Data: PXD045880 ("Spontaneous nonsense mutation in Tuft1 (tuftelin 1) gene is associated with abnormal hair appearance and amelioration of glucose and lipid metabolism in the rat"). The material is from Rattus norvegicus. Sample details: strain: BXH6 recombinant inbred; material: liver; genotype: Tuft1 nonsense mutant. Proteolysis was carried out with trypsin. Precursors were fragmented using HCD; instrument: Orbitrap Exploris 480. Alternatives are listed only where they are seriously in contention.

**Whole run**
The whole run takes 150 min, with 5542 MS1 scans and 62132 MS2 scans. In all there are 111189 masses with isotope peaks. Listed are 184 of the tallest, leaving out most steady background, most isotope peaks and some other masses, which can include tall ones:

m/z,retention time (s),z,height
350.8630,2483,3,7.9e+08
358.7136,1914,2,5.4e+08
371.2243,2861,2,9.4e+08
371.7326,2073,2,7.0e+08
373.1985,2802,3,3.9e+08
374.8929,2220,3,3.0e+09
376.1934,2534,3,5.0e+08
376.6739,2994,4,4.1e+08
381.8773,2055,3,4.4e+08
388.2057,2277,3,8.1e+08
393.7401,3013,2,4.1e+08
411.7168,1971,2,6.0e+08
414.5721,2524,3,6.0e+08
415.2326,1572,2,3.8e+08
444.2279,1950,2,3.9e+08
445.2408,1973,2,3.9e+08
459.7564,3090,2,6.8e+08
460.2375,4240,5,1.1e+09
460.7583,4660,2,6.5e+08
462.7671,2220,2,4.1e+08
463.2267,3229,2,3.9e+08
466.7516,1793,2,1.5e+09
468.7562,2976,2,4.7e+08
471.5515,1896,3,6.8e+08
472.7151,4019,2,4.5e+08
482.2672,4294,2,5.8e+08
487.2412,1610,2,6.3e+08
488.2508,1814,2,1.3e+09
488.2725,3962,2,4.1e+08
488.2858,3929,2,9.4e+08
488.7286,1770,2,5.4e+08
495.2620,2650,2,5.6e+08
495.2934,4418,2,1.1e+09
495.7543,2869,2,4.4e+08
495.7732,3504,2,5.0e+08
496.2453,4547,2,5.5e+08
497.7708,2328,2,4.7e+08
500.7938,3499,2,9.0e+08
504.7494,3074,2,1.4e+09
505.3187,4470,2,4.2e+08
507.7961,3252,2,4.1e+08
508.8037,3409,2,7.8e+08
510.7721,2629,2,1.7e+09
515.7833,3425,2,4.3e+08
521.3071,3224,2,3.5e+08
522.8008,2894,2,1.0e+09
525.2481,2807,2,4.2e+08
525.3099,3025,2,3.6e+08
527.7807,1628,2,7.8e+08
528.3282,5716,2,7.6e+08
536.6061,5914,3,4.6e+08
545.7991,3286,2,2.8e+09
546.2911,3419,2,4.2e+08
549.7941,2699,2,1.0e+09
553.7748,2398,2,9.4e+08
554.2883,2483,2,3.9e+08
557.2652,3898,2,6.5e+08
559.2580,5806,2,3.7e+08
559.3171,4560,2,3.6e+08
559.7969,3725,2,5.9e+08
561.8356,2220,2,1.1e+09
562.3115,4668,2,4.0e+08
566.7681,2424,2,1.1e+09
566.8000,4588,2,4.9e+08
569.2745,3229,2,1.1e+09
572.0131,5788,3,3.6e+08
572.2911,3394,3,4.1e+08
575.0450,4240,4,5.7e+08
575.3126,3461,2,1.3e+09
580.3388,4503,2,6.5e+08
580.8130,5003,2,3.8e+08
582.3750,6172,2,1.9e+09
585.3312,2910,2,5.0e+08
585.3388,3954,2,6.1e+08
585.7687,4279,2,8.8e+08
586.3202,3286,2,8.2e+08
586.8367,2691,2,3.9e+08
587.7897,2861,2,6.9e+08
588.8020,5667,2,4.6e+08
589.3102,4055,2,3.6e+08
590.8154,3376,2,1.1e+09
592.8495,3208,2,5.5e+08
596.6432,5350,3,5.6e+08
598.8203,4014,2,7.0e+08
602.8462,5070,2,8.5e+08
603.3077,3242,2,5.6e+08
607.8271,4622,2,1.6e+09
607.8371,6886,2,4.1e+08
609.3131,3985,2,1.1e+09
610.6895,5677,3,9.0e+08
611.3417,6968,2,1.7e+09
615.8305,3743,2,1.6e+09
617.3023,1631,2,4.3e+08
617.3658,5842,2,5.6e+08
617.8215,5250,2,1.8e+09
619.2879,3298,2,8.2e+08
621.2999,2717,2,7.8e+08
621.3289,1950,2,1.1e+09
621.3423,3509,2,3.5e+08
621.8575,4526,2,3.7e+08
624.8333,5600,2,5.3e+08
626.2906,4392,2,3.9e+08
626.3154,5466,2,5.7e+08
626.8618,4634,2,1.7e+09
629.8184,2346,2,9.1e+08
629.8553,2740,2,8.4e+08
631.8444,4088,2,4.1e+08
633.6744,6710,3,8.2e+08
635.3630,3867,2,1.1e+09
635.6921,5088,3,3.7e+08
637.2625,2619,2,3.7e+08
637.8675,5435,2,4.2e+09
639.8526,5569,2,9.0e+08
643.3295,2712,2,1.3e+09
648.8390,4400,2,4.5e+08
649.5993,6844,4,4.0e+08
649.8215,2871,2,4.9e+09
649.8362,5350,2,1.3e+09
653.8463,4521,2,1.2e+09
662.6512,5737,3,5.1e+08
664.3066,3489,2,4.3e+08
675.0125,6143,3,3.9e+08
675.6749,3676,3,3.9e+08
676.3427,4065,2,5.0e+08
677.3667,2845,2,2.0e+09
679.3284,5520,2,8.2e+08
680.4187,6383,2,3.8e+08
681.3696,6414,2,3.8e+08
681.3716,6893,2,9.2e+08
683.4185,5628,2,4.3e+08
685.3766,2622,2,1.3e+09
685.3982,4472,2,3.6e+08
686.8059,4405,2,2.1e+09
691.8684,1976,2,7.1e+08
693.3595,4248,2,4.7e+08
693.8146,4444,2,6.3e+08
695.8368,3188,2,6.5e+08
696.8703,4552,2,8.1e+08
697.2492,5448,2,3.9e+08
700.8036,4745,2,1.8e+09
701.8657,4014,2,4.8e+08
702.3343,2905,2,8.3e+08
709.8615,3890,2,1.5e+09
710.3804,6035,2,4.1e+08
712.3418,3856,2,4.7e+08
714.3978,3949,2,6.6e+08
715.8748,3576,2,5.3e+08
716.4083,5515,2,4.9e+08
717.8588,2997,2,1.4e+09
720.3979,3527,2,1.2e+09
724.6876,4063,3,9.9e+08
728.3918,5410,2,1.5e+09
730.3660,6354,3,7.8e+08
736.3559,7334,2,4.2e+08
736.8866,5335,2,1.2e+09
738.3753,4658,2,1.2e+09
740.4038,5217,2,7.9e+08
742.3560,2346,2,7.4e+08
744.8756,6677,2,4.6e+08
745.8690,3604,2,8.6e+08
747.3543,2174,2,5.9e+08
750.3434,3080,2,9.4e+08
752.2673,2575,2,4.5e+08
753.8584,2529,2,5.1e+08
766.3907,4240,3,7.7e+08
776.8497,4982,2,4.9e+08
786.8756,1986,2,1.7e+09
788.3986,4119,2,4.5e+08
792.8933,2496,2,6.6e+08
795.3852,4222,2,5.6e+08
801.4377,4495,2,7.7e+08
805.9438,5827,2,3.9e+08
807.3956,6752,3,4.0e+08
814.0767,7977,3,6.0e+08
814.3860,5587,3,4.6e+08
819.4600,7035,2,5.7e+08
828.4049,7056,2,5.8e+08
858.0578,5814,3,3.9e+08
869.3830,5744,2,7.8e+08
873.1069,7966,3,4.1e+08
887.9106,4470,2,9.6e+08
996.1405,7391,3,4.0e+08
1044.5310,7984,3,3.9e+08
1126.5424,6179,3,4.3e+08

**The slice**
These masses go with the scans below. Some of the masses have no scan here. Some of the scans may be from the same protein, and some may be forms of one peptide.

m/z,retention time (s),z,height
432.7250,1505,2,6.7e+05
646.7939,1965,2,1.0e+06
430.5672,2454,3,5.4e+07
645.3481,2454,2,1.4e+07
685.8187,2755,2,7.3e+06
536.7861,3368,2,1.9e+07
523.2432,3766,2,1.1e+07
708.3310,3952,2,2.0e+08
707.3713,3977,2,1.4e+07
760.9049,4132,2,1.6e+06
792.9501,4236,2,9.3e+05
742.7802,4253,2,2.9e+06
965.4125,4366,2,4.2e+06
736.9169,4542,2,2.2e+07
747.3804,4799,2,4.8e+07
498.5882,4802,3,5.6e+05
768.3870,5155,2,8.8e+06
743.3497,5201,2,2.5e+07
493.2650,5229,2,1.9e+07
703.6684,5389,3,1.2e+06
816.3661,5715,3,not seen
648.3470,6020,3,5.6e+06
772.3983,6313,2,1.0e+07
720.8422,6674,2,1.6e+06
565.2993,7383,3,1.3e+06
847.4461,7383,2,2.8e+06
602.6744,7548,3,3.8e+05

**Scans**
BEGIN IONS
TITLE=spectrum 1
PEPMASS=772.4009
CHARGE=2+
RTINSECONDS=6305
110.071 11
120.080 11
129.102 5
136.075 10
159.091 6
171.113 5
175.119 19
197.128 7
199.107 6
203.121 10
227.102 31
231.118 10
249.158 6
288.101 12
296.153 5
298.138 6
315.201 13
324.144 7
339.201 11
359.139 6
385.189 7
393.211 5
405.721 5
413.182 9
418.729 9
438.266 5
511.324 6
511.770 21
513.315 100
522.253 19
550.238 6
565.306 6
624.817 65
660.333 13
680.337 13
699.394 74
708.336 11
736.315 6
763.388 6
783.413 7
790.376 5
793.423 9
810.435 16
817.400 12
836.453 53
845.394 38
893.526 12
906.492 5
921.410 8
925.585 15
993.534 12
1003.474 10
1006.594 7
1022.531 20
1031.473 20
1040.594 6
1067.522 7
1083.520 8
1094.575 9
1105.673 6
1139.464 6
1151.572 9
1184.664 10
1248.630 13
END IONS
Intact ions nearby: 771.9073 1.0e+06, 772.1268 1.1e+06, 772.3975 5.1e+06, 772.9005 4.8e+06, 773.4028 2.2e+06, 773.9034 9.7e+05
Putative peptide: (pyro)-QIAPEWHWPQLR (near certain, 99%)
Protein: Diphosphomevalonate decarboxylase (Mvd, Q62967)
Fragment annotation:
y4 513.32
y5 699.39
y9^2 624.82
y6 836.45
b7 845.39
int. PE 227.10
y7^2 511.77
b8 1031.47
y7 1022.53
y1 175.12
b5 522.25
y10^2 660.33
a6 680.34
y9 1248.63
a7 817.40
imm(H) 110.07
b6 708.34
int. PQL 339.20
a8 1003.47
y6^2 418.73
int. PEW 413.18
y8 1151.57
int. WH 324.14
a2 197.13
imm(W) 159.09
int. PE-CO 199.11
int. PEWH 550.24
int. APE 298.14
int. PEWHW 736.32
precursor-H2O^2 763.39
int. WH-CO 296.15
b4 393.21

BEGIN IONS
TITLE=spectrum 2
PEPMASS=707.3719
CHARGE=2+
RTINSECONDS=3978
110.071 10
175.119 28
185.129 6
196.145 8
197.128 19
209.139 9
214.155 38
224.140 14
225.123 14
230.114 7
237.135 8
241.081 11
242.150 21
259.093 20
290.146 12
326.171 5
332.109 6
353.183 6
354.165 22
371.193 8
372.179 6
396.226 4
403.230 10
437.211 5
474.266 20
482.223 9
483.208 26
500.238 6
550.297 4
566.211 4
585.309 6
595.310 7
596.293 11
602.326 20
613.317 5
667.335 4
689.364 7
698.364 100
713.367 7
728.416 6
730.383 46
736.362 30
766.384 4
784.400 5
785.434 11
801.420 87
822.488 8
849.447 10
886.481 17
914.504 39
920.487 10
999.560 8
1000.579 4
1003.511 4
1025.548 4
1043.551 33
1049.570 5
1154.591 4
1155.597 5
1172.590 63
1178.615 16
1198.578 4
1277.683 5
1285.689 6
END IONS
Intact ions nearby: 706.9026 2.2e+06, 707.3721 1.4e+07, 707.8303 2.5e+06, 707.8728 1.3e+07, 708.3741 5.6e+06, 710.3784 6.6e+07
Putative peptide: QLEELAQQAIDR (near certain, 99%)
Protein: Glutathione synthetase (Gss, P46413)
Fragment annotation:
precursor-H2O^2 698.36
y7 801.42
y10 1172.59
y6 730.38
y8 914.50
a2 214.16
y9 1043.55
y1 175.12
b4-NH3 483.21
b3-NH3 354.17
b2 242.15
y5 602.33
y4 474.27
int. EE 259.09
b2-H2O 224.14
b2-NH3 225.12
y2 290.15
int. EE-H2O 241.08
b5-NH3 596.29
y3 403.23
b4-H2O 482.22
b3 371.19
b5-H2O 595.31
b3-H2O 353.18
int. LA 185.13
b4 500.24
int. LEE 372.18
y7-NH3 784.40
b5 613.32
b6-NH3 667.34

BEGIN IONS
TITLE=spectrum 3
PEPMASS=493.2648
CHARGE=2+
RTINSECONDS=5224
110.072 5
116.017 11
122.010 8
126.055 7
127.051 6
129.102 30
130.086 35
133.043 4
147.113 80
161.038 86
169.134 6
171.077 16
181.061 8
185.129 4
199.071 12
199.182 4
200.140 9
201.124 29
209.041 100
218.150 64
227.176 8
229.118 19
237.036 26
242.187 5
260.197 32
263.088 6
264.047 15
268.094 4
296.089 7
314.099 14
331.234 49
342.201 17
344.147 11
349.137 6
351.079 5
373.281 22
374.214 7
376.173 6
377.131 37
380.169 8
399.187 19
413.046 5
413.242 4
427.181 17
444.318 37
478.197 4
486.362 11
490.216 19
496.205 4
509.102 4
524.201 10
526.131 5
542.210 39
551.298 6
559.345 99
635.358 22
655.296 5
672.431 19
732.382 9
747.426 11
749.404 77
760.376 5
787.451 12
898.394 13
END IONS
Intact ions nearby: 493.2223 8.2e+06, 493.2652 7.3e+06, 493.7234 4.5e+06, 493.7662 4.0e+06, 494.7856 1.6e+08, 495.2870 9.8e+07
Putative peptide: (pyro)-QSDLDILAK (near certain, 99%)
Protein: Ornithine transcarbamylase, mitochondrial (Otc, P00481)
Fragment annotation:
y5 559.35
y1 147.11
y2 218.15
y3 331.23
b5 542.21
y4 444.32
y1-NH3 130.09
y1-H2O 129.10
y2-NH3 201.12
int. DL 229.12
y6 672.43
a4 399.19
b4 427.18
int. LDI 342.20
a2 171.08
b3 314.10
b2 199.07
y7 787.45
int. DLD 344.15
b5-H2O 524.20
y2-H2O 200.14
b2-H2O 181.06
int. IL 227.18
b3-H2O 296.09
b6 655.30
int. LA 185.13
int. IL-CO 199.18
int. DILA 413.24
Likely interfering peptide: SC(mmts)NC(mmts)LLLK (2+), giving b2 237.04, y2 260.20, b3 351.08, y3 373.28, y4 486.36, y5 635.36, y6 749.40

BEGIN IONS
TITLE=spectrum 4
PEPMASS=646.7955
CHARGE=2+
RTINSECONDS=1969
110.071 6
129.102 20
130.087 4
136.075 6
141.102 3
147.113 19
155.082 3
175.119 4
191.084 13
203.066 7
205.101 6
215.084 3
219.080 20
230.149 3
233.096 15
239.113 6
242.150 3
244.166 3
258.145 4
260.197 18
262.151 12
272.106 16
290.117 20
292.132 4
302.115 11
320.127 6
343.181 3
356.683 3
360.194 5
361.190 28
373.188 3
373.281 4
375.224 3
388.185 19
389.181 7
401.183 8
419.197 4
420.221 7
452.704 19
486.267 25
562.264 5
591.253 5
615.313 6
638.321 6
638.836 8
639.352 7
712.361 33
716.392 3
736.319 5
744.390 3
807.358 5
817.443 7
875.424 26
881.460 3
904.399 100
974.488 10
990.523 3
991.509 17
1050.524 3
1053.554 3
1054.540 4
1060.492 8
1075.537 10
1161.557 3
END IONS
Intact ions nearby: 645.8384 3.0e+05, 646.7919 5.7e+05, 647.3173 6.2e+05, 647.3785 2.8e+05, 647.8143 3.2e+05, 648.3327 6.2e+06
Putative peptide: MTGVPAEETDSR (near certain, 99%)
Protein: Oxidation resistance protein 1 (Oxr1, Q4V8B0)
Fragment annotation:
y8 904.40
a4 361.19
b3 290.12
y8^2 452.70
b3-H2O 272.11
b2 233.10
y2 262.15
y10 1060.49
b4 389.18
a2 205.10
y7 807.36
y6 736.32
y1 175.12
int. TGV 258.15
b2-H2O 215.08

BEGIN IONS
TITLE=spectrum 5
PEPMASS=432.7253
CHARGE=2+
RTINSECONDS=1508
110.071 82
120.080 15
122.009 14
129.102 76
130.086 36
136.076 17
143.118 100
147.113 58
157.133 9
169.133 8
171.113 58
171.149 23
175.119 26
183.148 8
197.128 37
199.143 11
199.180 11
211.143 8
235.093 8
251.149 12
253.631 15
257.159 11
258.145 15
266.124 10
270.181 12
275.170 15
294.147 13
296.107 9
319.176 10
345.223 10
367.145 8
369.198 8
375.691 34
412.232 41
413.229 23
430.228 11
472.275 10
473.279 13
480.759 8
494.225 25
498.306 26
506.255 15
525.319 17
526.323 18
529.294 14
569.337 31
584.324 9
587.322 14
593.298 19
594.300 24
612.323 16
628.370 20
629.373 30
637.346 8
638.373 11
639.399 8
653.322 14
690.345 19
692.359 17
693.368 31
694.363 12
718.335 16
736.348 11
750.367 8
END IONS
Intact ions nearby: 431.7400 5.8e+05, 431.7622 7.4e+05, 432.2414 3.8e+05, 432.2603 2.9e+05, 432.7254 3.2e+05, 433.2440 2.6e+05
Putative peptide: EKTIPC(mmts)K (toss-up, 60%)
Protein: Structural maintenance of chromosomes flexible hinge domain containing 1 (Smchd1, A0A8I6GAU4), if the peptide is right
Fragment annotation:
y1-H2O 129.10
y1 147.11
y1-NH3 130.09
b5 569.34
b6 718.34
y4 506.26
y4^2 253.63
b2 258.15
b4 472.28
y2 296.11

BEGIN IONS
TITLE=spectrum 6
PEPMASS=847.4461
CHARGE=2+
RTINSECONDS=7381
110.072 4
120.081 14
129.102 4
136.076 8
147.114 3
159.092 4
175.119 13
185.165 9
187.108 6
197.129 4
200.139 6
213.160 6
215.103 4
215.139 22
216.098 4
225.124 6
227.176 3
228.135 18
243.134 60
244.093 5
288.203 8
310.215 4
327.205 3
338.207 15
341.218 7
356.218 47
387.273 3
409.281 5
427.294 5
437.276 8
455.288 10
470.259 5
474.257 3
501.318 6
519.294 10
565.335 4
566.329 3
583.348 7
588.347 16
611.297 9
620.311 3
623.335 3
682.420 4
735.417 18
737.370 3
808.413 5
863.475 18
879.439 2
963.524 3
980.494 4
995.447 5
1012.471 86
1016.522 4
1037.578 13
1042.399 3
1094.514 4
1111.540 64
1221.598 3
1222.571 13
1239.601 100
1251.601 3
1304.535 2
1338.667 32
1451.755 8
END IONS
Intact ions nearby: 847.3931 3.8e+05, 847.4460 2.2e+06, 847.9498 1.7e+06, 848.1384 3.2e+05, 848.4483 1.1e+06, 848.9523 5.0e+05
Putative peptide: ELLVQVC(mmts)QFSNVLR (near certain, 99%)
Protein: Propionate--CoA ligase (Acss2, A0A8I6GJ11)
Fragment annotation:
y10 1239.60
y8 1012.47
y9 1111.54
b2 243.13
b3 356.22
y11 1338.67
a2 215.14
int. VQ 228.14
y7 863.48
y6 735.42
y5 588.35
b3-H2O 338.21
imm(F) 120.08
y10-NH3 1222.57
y1 175.12
b4 455.29
y10-H2O^2 611.30
int. LV-CO 185.17
y2 288.20
b4-H2O 437.28
y12 1451.76
b5 583.35
int. LVQ 341.22
b2-H2O 225.12
y4 501.32
int. LV 213.16
int. VQ-CO 200.14
y8-NH3 995.45
a4 427.29
b6 682.42
y9-NH3 1094.51
b5-H2O 565.34
y10-H2O 1221.60
int. LL 227.18
int. VQV 327.21
y3 387.27

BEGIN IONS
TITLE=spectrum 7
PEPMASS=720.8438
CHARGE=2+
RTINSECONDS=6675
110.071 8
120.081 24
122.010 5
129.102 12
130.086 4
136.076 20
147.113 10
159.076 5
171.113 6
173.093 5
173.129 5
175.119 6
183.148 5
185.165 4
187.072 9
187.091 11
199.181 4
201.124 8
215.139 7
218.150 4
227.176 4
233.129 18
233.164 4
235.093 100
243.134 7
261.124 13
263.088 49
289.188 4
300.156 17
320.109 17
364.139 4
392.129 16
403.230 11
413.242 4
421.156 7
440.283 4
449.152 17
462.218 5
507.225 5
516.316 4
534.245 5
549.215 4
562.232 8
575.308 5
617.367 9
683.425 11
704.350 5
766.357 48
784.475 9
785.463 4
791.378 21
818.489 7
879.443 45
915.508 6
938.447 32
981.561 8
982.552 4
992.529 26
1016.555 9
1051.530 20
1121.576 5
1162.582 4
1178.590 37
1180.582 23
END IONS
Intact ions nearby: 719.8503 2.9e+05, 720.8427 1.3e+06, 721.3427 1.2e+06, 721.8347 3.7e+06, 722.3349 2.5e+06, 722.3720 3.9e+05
Putative peptide: C(mmts)LGELIC(mmts)TLNAAK (near certain, 99%)
Protein: Triosephosphate isomerase (Tpi1, P48500)
Fragment annotation:
a2 235.09
b2 263.09
y7 766.36
y8 879.44
y11 1178.59
y9 992.53
b4 449.15
b3 320.11
int. LGE 300.16
y1-H2O 129.10
y4 403.23
y1 147.11
y6 617.37
int. GE 187.07
y2-NH3 201.12
b5 562.23
int. EL 243.13
int. TL 215.14
a4 421.16
int. LG 171.11
a5 534.25
a1 122.01
y10 1121.58
int. GE-CO 159.08
y5 516.32
int. LI-CO 199.18
y1-NH3 130.09
y2 218.15
y3 289.19
int. LGEL 413.24
int. LI 227.18
int. IC(mmts)T 364.14
Likely interfering peptide: C(mmts)LELFSELAEDK (2+), giving b3 392.13, y4 462.22, y6 704.35, y7 791.38, y8 938.45, y9 1051.53

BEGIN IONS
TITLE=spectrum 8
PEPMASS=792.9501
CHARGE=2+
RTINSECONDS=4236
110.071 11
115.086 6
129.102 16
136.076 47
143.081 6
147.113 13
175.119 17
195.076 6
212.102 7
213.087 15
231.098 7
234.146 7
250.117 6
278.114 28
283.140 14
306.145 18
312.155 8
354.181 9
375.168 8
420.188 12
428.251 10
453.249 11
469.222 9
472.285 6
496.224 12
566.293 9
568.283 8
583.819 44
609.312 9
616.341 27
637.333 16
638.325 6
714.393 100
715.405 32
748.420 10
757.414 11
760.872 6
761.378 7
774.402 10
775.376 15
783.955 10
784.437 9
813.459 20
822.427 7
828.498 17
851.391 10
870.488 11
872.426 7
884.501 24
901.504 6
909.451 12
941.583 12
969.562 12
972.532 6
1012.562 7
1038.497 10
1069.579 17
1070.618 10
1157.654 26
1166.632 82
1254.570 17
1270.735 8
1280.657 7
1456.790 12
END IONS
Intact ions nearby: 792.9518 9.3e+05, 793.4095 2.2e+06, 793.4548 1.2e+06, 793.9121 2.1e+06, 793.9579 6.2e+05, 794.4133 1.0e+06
Putative peptide: KGEISELLVGSPSIR (near certain, 99%)
Protein: BSD domain containing 1 (Bsdc1, A0A8I6AS17)
Fragment annotation:
y7 715.41
y6 616.34
y11 1157.65
y8 828.50
y1 175.12
y14 1456.79
y9 941.58
b9 969.56
b7 757.41
b8 870.49
y10 1070.62
precursor-H2O^2 783.96
b4 428.25
precursor-NH3^2 784.44
y12 1270.74
b13-NH3 1280.66
y4 472.29

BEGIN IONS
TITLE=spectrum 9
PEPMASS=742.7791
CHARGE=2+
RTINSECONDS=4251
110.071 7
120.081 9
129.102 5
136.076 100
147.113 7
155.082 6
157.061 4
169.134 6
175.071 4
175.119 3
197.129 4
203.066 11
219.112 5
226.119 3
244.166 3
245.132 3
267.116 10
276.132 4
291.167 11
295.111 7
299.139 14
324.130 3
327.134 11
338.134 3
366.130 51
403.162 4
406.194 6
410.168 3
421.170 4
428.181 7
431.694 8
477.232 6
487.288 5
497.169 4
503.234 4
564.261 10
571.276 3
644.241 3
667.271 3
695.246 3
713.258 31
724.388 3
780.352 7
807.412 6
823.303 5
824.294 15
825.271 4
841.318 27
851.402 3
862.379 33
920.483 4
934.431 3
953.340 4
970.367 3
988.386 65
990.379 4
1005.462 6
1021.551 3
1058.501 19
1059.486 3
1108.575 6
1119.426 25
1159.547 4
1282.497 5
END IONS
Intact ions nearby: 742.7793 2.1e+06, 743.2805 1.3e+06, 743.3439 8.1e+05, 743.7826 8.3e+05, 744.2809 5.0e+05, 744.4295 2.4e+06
Putative peptide: SDYMFQC(mmts)SADGSK (near certain, 99%)
Protein: Glutathione synthetase (Gss, P46413)
Fragment annotation:
imm(Y) 136.08
y9 988.39
b3 366.13
y7 713.26
y8 841.32
y10 1119.43
y8-NH3 824.29
y3 291.17
b2 203.07
y6 564.26
int. YM-CO 267.12
imm(F) 120.08
y1 147.11
int. YM 295.11
y4 406.19
y5 477.23
y1-H2O 129.10
y8-H2O 823.30
y11 1282.50
a2 175.07
b4 497.17
int. FQ 276.13
y9-H2O 970.37
y7-H2O 695.25
a3 338.13
b5 644.24
Likely interfering peptide: YYTPVPC(mmts)EPATAK (2+), giving b2 327.13, b3 428.18, y5 487.29, y8 862.38, y10 1058.50, y11 1159.55

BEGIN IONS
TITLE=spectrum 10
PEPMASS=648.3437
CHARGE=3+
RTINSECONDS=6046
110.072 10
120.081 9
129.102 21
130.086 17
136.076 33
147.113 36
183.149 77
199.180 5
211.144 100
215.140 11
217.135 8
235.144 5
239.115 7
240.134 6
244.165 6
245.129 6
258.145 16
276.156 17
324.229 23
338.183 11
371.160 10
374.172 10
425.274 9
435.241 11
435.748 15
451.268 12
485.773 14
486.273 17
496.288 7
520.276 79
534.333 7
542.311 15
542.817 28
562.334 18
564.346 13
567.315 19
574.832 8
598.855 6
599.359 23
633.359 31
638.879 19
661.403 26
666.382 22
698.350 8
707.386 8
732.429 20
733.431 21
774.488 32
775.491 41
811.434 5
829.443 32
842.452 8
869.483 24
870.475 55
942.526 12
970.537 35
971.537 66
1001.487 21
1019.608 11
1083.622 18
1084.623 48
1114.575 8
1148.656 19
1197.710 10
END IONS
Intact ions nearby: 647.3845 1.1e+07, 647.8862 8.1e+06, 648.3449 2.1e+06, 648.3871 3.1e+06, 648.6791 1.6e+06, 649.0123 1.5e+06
Putative peptide: GVVHTVGGYMLYVATTFK (very likely, 90%)
Protein: Propionate--CoA ligase (Acss2, A0A8I6GJ11)
Fragment annotation:
y1 147.11
imm(Y) 136.08
y7 829.44
y6 666.38
b10 1001.49
a2 129.10
y5 567.32
y1-NH3 130.09
y8 942.53
imm(H) 110.07
imm(F) 120.08
b11 1114.58
b8 707.39
y7-H2O 811.43

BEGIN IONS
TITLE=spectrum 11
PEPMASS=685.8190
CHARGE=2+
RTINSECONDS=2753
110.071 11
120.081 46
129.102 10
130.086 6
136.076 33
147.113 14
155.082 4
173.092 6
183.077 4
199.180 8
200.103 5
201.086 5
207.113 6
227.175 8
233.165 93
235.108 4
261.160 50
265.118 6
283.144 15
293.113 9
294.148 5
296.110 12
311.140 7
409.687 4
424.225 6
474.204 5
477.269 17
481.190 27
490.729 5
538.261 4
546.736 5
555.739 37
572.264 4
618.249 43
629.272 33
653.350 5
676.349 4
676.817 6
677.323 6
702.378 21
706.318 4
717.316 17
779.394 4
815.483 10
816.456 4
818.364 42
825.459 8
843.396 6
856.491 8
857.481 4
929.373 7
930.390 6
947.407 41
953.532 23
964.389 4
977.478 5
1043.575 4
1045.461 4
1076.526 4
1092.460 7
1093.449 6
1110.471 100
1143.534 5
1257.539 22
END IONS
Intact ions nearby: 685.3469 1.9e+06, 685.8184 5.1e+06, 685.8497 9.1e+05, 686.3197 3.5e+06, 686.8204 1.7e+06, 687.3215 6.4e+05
Putative peptide: IFYETVHGQC(mmts)K (near certain, 99%)
Protein: Fetuin-B (Fetub, Q9QX79)
Fragment annotation:
y9 1110.47
a2 233.17
b2 261.16
imm(F) 120.08
y5 618.25
y7 818.36
y8 947.41
y9^2 555.74
imm(Y) 136.08
y10^2 629.27
y4 481.19
y10 1257.54
y6 717.32
int. FY-CO 283.14
y1 147.11
y2 296.11
imm(H) 110.07
y1-H2O 129.10
int. YE 293.11
int. FY 311.14
y9-H2O 1092.46
int. YE-CO 265.12
y9-NH3 1093.45
y1-NH3 130.09
b3 424.23
y8^2 474.20
y9-H2O^2 546.74
y7^2 409.69
b9^2 538.26

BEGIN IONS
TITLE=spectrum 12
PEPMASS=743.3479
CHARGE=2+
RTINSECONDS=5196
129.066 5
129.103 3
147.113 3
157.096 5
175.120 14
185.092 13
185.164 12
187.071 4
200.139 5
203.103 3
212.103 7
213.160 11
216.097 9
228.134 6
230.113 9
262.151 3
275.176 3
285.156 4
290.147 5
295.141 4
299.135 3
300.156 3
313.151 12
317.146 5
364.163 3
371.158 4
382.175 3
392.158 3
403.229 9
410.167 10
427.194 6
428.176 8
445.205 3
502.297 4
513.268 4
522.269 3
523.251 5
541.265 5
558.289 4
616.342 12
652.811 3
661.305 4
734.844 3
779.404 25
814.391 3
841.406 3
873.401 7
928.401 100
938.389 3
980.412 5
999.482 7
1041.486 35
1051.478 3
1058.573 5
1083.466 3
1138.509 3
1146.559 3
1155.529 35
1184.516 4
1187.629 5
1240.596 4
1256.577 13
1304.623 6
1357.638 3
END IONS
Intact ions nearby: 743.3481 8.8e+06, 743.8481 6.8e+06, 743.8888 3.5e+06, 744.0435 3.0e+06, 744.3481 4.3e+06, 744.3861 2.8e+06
Putative peptide: GATTNIC(mmts)YNVLDR (near certain, 99%)
Protein: Propionate--CoA ligase (Acss2, A0A8I6GJ11)
Fragment annotation:
y7 928.40
y8 1041.49
y9 1155.53
y6 779.40
y1 175.12
int. TT-H2O 185.09
y10 1256.58
b4-H2O 313.15
int. VL-CO 185.16
y5 616.34
int. VL 213.16
int. TN 216.10
y3 403.23
b3 230.11
b5-NH3 428.18
b3-H2O 212.10
b5-H2O 427.19
int. NI 228.13
b6-NH3 541.27
y2 290.15
int. NI-CO 200.14
b2 129.07
int. TTN 317.15
y4 502.30
b6 558.29
y9-NH3 1138.51
int. TT 203.10
b10 1083.47
y11 1357.64
int. TTN-H2O 299.14
b5 445.21

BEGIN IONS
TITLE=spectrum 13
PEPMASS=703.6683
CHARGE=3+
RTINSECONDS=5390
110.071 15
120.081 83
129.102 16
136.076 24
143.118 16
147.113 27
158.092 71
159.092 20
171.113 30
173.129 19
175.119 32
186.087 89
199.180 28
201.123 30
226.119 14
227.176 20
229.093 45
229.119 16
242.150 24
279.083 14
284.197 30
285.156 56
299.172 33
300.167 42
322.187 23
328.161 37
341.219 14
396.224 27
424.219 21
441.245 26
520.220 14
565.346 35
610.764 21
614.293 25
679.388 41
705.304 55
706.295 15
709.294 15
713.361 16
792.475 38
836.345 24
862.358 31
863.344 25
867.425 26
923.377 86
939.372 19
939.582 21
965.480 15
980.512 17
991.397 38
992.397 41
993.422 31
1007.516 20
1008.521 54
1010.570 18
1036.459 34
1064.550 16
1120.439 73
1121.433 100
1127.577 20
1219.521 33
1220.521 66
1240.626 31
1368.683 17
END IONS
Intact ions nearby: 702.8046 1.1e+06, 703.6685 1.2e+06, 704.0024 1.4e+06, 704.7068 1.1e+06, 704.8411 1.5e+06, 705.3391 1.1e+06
Putative peptide: GGNVLITDTW(ox)ISMGQEDEK (very likely, 90%); GGNVLITDTWISM(ox)GQEDEK (long shot, 5%)
The site of the modification is ambiguous.
Protein: Ornithine transcarbamylase, mitochondrial (Otc, P00481)
Fragment annotation for the first candidate:
y8 923.38
y10-H2O 1220.52
y6 705.30
b3 229.09
a4 300.17
b4 328.16
y9 1036.46
y1 147.11
b5 441.25
y7 836.35
y10-H2O^2 610.76
b5-NH3 424.22
imm(W) 159.09
y1-H2O 129.10
y4 520.22

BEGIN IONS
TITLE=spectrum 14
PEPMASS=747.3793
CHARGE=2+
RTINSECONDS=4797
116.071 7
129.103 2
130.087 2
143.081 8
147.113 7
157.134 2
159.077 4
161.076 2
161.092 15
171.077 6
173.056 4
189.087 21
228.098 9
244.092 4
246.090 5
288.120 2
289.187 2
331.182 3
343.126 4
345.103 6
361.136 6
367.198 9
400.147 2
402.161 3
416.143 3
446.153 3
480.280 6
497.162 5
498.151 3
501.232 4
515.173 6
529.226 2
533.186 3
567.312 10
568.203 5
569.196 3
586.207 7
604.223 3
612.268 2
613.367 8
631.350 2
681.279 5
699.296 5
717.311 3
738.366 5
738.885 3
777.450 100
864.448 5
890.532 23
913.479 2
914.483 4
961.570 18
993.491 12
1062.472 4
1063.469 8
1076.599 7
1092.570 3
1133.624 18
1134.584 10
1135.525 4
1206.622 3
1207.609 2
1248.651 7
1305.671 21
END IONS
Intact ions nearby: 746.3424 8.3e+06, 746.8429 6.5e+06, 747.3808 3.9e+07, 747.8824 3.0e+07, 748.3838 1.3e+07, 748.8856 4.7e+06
Putative peptide: STGDGDALPLSLGYK (near certain, 99%)
Protein: Diphosphomevalonate decarboxylase (Mvd, Q62967)
Fragment annotation:
y7 777.45
y8 890.53
y13 1305.67
b2 189.09
y9 961.57
y11 1133.62
a2 161.09
y5 567.31
y3 367.20
b3-H2O 228.10
y10 1076.60
b7-H2O 586.21
y12 1248.65
y1 147.11
b4 361.14
y4 480.28
b2-H2O 171.08
b6-H2O 515.17
int. GDGD 345.10
b8-H2O 699.30
precursor-H2O^2 738.37
int. TG 159.08
int. GD 173.06
b4-H2O 343.13
int. GDA 244.09
b6 533.19
b7 604.22
b8 717.31
y1-NH3 130.09
int. PLSLGY 631.35
b5-H2O 400.15
y1-H2O 129.10

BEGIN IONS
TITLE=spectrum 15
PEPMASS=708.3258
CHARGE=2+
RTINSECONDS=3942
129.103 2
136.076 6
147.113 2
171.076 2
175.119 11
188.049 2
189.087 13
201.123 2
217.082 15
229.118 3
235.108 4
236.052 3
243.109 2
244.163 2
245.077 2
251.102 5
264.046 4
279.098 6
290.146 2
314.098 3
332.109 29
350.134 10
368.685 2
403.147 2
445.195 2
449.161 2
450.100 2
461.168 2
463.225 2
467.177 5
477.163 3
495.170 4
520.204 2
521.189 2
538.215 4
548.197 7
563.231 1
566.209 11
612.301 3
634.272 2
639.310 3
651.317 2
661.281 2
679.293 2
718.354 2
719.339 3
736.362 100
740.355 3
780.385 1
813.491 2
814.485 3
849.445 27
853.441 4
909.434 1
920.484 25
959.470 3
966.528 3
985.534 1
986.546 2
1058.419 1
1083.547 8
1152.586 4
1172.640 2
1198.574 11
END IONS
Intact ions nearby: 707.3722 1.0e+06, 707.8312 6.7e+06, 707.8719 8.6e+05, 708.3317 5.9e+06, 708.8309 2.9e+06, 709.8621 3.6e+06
Putative peptide: SEDYALPSYVDR at M+1 (very likely, 90%)
Protein: Cytochrome c oxidase subunit 4 isoform 1, mitochondrial (Cox4i1, P10888)
Fragment annotation:
y6 736.36
b3 332.11
y7 849.45
y8 920.48
b2 217.08
a2 189.09
y1 175.12
y10 1198.57
b5 566.21
int. DYA 350.13
y9 1083.55
b5-H2O 548.20
imm(Y) 136.08
int. DY 279.10
a4 467.18
int. SY 251.10
a5 538.22
b4 495.17
int. YA 235.11
y5 639.31
b4-H2O 477.16
y6-NH3 719.34
b3-H2O 314.10
y6^2 368.69
b6-H2O 661.28
int. ED 245.08
b6 679.29
y6-H2O 718.35
y2 290.15

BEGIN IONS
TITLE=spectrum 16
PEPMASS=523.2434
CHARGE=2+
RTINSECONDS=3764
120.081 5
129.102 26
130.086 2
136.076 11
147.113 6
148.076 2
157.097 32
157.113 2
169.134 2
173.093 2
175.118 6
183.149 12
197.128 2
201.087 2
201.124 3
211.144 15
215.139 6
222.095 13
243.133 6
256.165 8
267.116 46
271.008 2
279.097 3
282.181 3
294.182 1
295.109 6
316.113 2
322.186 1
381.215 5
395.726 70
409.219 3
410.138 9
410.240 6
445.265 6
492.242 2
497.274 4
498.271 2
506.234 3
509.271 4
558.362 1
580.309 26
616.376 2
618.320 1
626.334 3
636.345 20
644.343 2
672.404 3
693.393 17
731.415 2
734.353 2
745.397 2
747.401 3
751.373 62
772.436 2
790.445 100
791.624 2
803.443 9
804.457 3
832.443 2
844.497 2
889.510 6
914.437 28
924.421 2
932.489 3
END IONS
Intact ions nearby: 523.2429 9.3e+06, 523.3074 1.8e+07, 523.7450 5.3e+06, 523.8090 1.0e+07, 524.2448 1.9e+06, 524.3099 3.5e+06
Putative peptide: MYDINSFR (near certain, 99%)
Protein: Solute carrier organic anion transporter family member 1A1 (Slco1a1, P46720) (or a close relative)
Fragment annotation:
y6 751.37
a2 267.12
y7 914.44
y5 636.35
imm(Y) 136.08
b3 410.14
b2 295.11
y1 175.12
imm(F) 120.08
y3 409.22
y4-NH3 506.23
y6-NH3 734.35
y2 322.19
Likely interfering peptide: GVVPLAQSFK (2+), giving y1 147.11, b2 157.10, b3 256.17, y2 294.18, y3 381.22, y4 509.27, y5 580.31, y6 693.39, y7 790.45, y8 889.51

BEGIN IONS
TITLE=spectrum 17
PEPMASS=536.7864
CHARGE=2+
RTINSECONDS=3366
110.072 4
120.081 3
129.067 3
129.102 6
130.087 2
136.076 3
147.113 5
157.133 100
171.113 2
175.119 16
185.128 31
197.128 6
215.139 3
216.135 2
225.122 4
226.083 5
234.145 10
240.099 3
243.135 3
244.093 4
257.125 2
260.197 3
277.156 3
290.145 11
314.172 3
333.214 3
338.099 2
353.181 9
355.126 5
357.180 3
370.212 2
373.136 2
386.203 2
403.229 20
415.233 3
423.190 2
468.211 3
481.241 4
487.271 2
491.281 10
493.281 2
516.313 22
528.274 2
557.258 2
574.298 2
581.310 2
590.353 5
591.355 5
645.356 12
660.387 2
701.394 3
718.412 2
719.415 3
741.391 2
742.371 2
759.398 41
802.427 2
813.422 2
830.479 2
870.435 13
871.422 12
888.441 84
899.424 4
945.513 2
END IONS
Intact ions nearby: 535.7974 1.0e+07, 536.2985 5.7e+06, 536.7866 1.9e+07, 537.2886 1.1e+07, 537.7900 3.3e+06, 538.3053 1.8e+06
Putative peptide: AIENELLDR (near certain, 99%)
Protein: Glutathione synthetase (Gss, P46413)
Fragment annotation:
a2 157.13
y7 888.44
y6 759.40
b2 185.13
y4 516.31
y3 403.23
y1 175.12
y7-H2O 870.44
y7-NH3 871.42
y5 645.36
y2 290.15
int. EN-H2O 226.08
int. ENE-H2O 355.13
int. IE-H2O 225.12
int. EN 244.09
int. IE 243.14
int. IE-CO 215.14
b3 314.17
b5 557.26
y6-NH3 742.37
int. ENE 373.14
y3-NH3 386.20
y6-H2O 741.39
precursor-NH3^2 528.27

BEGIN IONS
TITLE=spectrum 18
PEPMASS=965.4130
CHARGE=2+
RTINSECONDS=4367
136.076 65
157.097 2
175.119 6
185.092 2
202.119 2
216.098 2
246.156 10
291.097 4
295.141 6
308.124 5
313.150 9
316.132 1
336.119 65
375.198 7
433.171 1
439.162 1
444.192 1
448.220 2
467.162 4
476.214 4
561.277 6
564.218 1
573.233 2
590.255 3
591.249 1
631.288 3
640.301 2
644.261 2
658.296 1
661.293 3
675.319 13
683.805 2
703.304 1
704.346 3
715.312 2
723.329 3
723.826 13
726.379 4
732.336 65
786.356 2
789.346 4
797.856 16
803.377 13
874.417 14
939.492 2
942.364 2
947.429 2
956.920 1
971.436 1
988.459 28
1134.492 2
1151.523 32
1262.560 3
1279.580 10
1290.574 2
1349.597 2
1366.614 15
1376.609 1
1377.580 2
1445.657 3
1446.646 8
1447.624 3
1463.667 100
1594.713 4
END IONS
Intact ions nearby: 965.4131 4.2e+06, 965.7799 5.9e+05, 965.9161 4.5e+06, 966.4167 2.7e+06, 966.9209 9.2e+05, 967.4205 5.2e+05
Putative peptide: DGYMPSQYNAQNWEAR (near certain, 99%)
Protein: Glutathione synthetase (Gss, P46413)
Fragment annotation:
y12 1463.67
imm(Y) 136.08
b3 336.12
y12^2 732.34
y9 1151.52
y8 988.46
y13^2 797.86
y11 1366.61
y7 874.42
y5 675.32
y6 803.38
y12-NH3^2 723.83
y2 246.16
y10 1279.58
int. PSQ 313.15
y12-NH3 1446.65
y3 375.20
y4 561.28
int. PSQ-H2O 295.14
y1 175.12
a3 308.12
y13-NH3^2 789.35
int. PSQY 476.21
y13 1594.71
b4 467.16
y12-H2O^2 723.33
y10-NH3 1262.56
y12-H2O 1445.66
int. PSQYNA 661.29
y10-H2O^2 631.29
int. PSQYN 590.26
int. PS 185.09
y6-NH3 786.36
int. PS-CO 157.10
y11^2 683.81
b8 942.36
y11-NH3 1349.60
y9-NH3 1134.49
int. SQ 216.10
a4 439.16
b5 564.22
y8-NH3 971.44
int. MPSQ 444.19
y5-NH3 658.30
int. WE 316.13

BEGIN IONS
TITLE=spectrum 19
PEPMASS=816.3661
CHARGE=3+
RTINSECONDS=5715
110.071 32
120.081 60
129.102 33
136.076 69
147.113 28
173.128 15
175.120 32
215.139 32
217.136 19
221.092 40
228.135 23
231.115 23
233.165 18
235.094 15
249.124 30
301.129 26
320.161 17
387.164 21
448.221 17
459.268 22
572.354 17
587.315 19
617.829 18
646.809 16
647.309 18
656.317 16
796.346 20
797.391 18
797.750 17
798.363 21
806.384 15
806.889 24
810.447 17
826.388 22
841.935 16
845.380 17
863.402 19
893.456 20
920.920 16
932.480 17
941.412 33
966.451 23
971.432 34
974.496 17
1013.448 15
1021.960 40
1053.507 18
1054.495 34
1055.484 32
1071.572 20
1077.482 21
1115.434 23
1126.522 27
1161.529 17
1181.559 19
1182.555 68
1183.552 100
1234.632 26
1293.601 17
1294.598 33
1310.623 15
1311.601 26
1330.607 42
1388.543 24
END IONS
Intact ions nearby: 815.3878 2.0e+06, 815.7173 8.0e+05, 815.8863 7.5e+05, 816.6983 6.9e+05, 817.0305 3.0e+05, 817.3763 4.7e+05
Putative peptide: EFQTTDDQC(mmts)VYNFTHLGVQR (near certain, 99%)
Protein: Alpha-1-acid glycoprotein (Orm1, P02764)
Fragment annotation:
imm(Y) 136.08
imm(F) 120.08
y17^2 1021.96
y16^2 971.43
imm(H) 110.07
y1 175.12
a2 249.12
y10 1234.63
y4 459.27
b3-H2O 387.16
y18-NH3^2 1077.48
y9 1071.57
y14^2 863.40
y10^2 617.83
y7 810.45
y5 572.35
y15^2 920.92
y17-NH3^2 1013.45

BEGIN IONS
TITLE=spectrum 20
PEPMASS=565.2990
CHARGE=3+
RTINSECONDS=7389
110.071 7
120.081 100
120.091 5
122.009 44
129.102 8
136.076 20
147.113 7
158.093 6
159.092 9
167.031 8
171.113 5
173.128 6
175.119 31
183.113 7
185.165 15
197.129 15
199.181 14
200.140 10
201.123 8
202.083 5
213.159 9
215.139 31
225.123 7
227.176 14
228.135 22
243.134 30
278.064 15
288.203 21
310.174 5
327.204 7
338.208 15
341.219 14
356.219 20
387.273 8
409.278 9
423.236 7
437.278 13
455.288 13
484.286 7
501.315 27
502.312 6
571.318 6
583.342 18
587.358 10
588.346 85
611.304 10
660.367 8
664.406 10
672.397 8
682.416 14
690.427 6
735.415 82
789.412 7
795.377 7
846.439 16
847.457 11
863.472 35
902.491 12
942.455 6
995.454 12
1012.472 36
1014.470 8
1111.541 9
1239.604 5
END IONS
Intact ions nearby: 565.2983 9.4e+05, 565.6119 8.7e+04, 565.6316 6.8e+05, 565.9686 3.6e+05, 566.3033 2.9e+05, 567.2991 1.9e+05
Same neutral mass as scan 6, at another charge and at about the same time. Recurring here: scan 6's y3, y4, y5, y6, y7, y8, y9 and y10.
Putative peptide: ELLVQVC(mmts)QFSNVLR (near certain, 99%)
Protein: Propionate--CoA ligase (Acss2, A0A8I6GJ11)
Fragment annotation:
imm(F) 120.08
y5 588.35
y6 735.42
y8 1012.47
y7 863.47
a2 215.14
y1 175.12
b2 243.13
y4 501.32
int. VQ 228.14
y2 288.20
b3 356.22
b5 583.34
y7-NH3 846.44
int. LV-CO 185.17
b3-H2O 338.21
int. C(mmts)Q 278.06
int. LL-CO 199.18
int. LL 227.18
b6 682.42
int. LVQ 341.22
b4-H2O 437.28
b4 455.29
y8-NH3 995.45
y10-H2O^2 611.30
b6-H2O 664.41
int. VQ-CO 200.14
int. LV 213.16
y9 1111.54
y3 387.27
int. VQV 327.20
y7-H2O^2 423.24
b2-H2O 225.12
y4-NH3 484.29
y5-NH3 571.32
b8-NH3 942.46
y1-NH3 158.09
int. SN 202.08
y10 1239.60

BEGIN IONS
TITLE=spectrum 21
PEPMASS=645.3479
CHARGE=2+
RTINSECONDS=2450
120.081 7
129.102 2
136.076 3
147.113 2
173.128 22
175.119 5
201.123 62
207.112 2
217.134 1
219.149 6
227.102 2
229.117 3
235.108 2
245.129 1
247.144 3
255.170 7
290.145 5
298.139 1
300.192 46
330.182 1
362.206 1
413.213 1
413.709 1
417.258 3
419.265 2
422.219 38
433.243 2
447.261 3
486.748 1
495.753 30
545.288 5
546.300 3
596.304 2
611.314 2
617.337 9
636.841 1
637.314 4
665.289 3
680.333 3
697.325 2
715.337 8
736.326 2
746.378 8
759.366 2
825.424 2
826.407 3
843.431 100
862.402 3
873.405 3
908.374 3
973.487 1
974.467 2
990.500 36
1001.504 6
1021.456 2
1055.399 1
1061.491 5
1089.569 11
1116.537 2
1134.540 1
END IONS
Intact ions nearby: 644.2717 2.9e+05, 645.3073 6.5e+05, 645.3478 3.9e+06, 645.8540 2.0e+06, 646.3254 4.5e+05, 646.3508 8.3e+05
Putative peptide: SLVFPEAENRK (near certain, 99%)
Protein: Ornithine transcarbamylase, mitochondrial (Otc, P00481)
Fragment annotation:
y7 843.43
b2 201.12
b3 300.19
y7^2 422.22
y8 990.50
y8^2 495.75
a2 173.13
y9 1089.57
y5 617.34
y6 746.38
imm(F) 120.08
int. VF-CO 219.15
y9^2 545.29
y7-NH3 826.41
b4 447.26
y3 417.26
int. VF 247.14
y4 546.30
a4 419.27
int. PE 227.10
y1-H2O 129.10
y1 147.11
y7-H2O 825.42
int. PEAENR 697.33
int. PEA 298.14
int. FP-CO 217.13
int. FP 245.13
y8-H2O^2 486.75
y7-NH3^2 413.71
y7-H2O^2 413.21
Likely interfering peptide: DISTNYYASQK (2+), giving b2 229.12, y3 362.21, y4 433.24, y5 596.30, y6 759.37, y7 873.41, y9 1061.49

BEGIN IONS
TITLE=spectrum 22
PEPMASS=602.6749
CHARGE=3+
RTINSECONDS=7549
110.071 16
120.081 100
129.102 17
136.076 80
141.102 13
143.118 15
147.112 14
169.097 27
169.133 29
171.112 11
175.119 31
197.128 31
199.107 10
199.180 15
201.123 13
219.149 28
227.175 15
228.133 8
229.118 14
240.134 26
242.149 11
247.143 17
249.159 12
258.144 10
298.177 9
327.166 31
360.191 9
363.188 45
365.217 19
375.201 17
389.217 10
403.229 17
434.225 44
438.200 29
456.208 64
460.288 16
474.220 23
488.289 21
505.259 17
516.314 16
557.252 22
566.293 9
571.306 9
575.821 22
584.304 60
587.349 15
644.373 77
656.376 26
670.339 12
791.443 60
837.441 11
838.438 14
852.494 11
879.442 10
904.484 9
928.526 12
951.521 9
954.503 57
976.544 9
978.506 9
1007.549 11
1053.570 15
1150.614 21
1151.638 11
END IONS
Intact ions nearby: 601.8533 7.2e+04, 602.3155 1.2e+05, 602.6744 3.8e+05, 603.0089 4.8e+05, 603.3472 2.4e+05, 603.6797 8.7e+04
Putative peptide: VFAGIPAPVYFGALIDR (near certain, 99%)
Protein: Solute carrier organic anion transporter family member 1A1 (Slco1a1, P46720)
Fragment annotation:
imm(F) 120.08
imm(Y) 136.08
y6 644.37
y7 791.44
y8 954.50
y1 175.12
int. PV 197.13
int. PV-CO 169.13
a2 219.15
int. PA 169.10
b7 656.38
y10^2 575.82
y10 1150.61
b5 488.29
int. PAPV 365.22
b4 375.20
y3 403.23
b2 247.14
y4 516.31
a5 460.29
int. LI 227.18
int. LI-CO 199.18
y5 587.35
y9 1053.57
int. GI-CO 143.12
int. ID 229.12
int. ID-CO 201.12
int. PA-CO 141.10
b9 852.49
int. AGI 242.15
int. GI 171.11
int. FAGI 389.22
int. PVY 360.19

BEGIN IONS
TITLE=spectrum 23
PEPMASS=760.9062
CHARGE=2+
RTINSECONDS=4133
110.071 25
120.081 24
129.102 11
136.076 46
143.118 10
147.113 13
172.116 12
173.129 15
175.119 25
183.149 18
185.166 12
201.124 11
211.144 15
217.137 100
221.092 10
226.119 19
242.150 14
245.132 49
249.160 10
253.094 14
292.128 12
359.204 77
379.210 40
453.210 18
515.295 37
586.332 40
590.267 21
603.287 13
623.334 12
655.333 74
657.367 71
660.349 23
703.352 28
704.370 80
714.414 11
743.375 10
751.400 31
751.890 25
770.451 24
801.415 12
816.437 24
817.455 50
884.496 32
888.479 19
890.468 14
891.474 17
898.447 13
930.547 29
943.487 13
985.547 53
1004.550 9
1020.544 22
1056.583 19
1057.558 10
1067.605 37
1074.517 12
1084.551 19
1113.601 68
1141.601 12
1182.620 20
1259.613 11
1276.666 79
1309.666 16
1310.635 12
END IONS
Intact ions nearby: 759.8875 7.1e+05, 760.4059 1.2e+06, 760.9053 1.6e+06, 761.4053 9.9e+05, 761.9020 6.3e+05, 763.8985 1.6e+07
Putative peptide: MIYGATNLAAGVPSR (very likely, 90%)
Protein: RCG64255 (rCG_64255, A6KF54)
Fragment annotation:
a2 217.14
y13 1276.67
y3 359.20
y7 657.37
y12 1113.60
y10 985.55
b2 245.13
imm(Y) 136.08
y6 586.33
y5 515.30
y9 884.50
y1 175.12
precursor-H2O^2 751.89
y8 770.45
y11 1056.58
int. YGA 292.13
int. YG 221.09

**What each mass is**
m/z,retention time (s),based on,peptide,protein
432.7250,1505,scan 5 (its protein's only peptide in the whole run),EKTIPC(mmts)K (uncertain),"Smchd1, if the peptide is right (rests on one peptide)"
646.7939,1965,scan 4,MTGVPAEETDSR,Oxr1
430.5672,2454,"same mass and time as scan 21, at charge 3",SLVFPEAENRK,Otc
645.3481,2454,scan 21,SLVFPEAENRK,Otc
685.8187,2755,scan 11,IFYETVHGQC(mmts)K,Fetub
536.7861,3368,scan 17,AIENELLDR,Gss
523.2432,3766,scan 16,MYDINSFR,Slco1a1 (or a close relative)
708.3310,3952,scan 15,SEDYALPSYVDR at M+1,Cox4i1
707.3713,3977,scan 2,QLEELAQQAIDR,Gss
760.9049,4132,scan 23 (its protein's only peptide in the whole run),MIYGATNLAAGVPSR,RCG64255 (A6KF54) (rests on one peptide)
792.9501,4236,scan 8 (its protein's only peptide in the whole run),KGEISELLVGSPSIR,Bsdc1 (rests on one peptide)
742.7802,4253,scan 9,SDYMFQC(mmts)SADGSK,Gss
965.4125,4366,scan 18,DGYMPSQYNAQNWEAR,Gss
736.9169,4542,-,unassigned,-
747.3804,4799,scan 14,STGDGDALPLSLGYK,Mvd
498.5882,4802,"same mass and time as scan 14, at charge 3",STGDGDALPLSLGYK,Mvd
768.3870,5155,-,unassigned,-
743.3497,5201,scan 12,GATTNIC(mmts)YNVLDR,Acss2
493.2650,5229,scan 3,(pyro)-QSDLDILAK,Otc
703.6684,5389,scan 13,GGNVLITDTW(ox)ISMGQEDEK (site uncertain),Otc
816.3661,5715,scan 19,EFQTTDDQC(mmts)VYNFTHLGVQR,Orm1
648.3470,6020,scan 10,GVVHTVGGYMLYVATTFK,Acss2
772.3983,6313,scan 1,(pyro)-QIAPEWHWPQLR,Mvd
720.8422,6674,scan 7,C(mmts)LGELIC(mmts)TLNAAK,Tpi1
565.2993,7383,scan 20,ELLVQVC(mmts)QFSNVLR,Acss2
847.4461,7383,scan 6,ELLVQVC(mmts)QFSNVLR,Acss2
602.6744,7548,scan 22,VFAGIPAPVYFGALIDR,Slco1a1

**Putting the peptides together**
- Scans 1 and 14: 2 peptides of Diphosphomevalonate decarboxylase (Mvd, Q62967). These scans cover residues 96-110 and 186-197 of its 401 residues.
- Scans 2, 9, 17 and 18: 4 peptides of Glutathione synthetase (Gss, P46413). These scans cover residues 14-25, 126-138, 222-230 and 268-283 of its 474 residues.
- Scans 3, 13 and 21: 3 peptides of Ornithine transcarbamylase, mitochondrial (Otc, P00481). These scans cover residues 145-153, 256-274 and 321-331 of its 354 residues.
- Scans 6, 10, 12 and 20: 3 peptides of Propionate--CoA ligase (Acss2, A0A8I6GJ11). These scans cover residues 112-124, 154-167 and 352-369 of its 728 residues.
- Scans 16 and 22: 2 peptides of Solute carrier organic anion transporter family member 1A1 (Slco1a1, P46720). These scans cover residues 557-573 and 591-598 of its 670 residues. 1 of the peptides could also come from a close relative.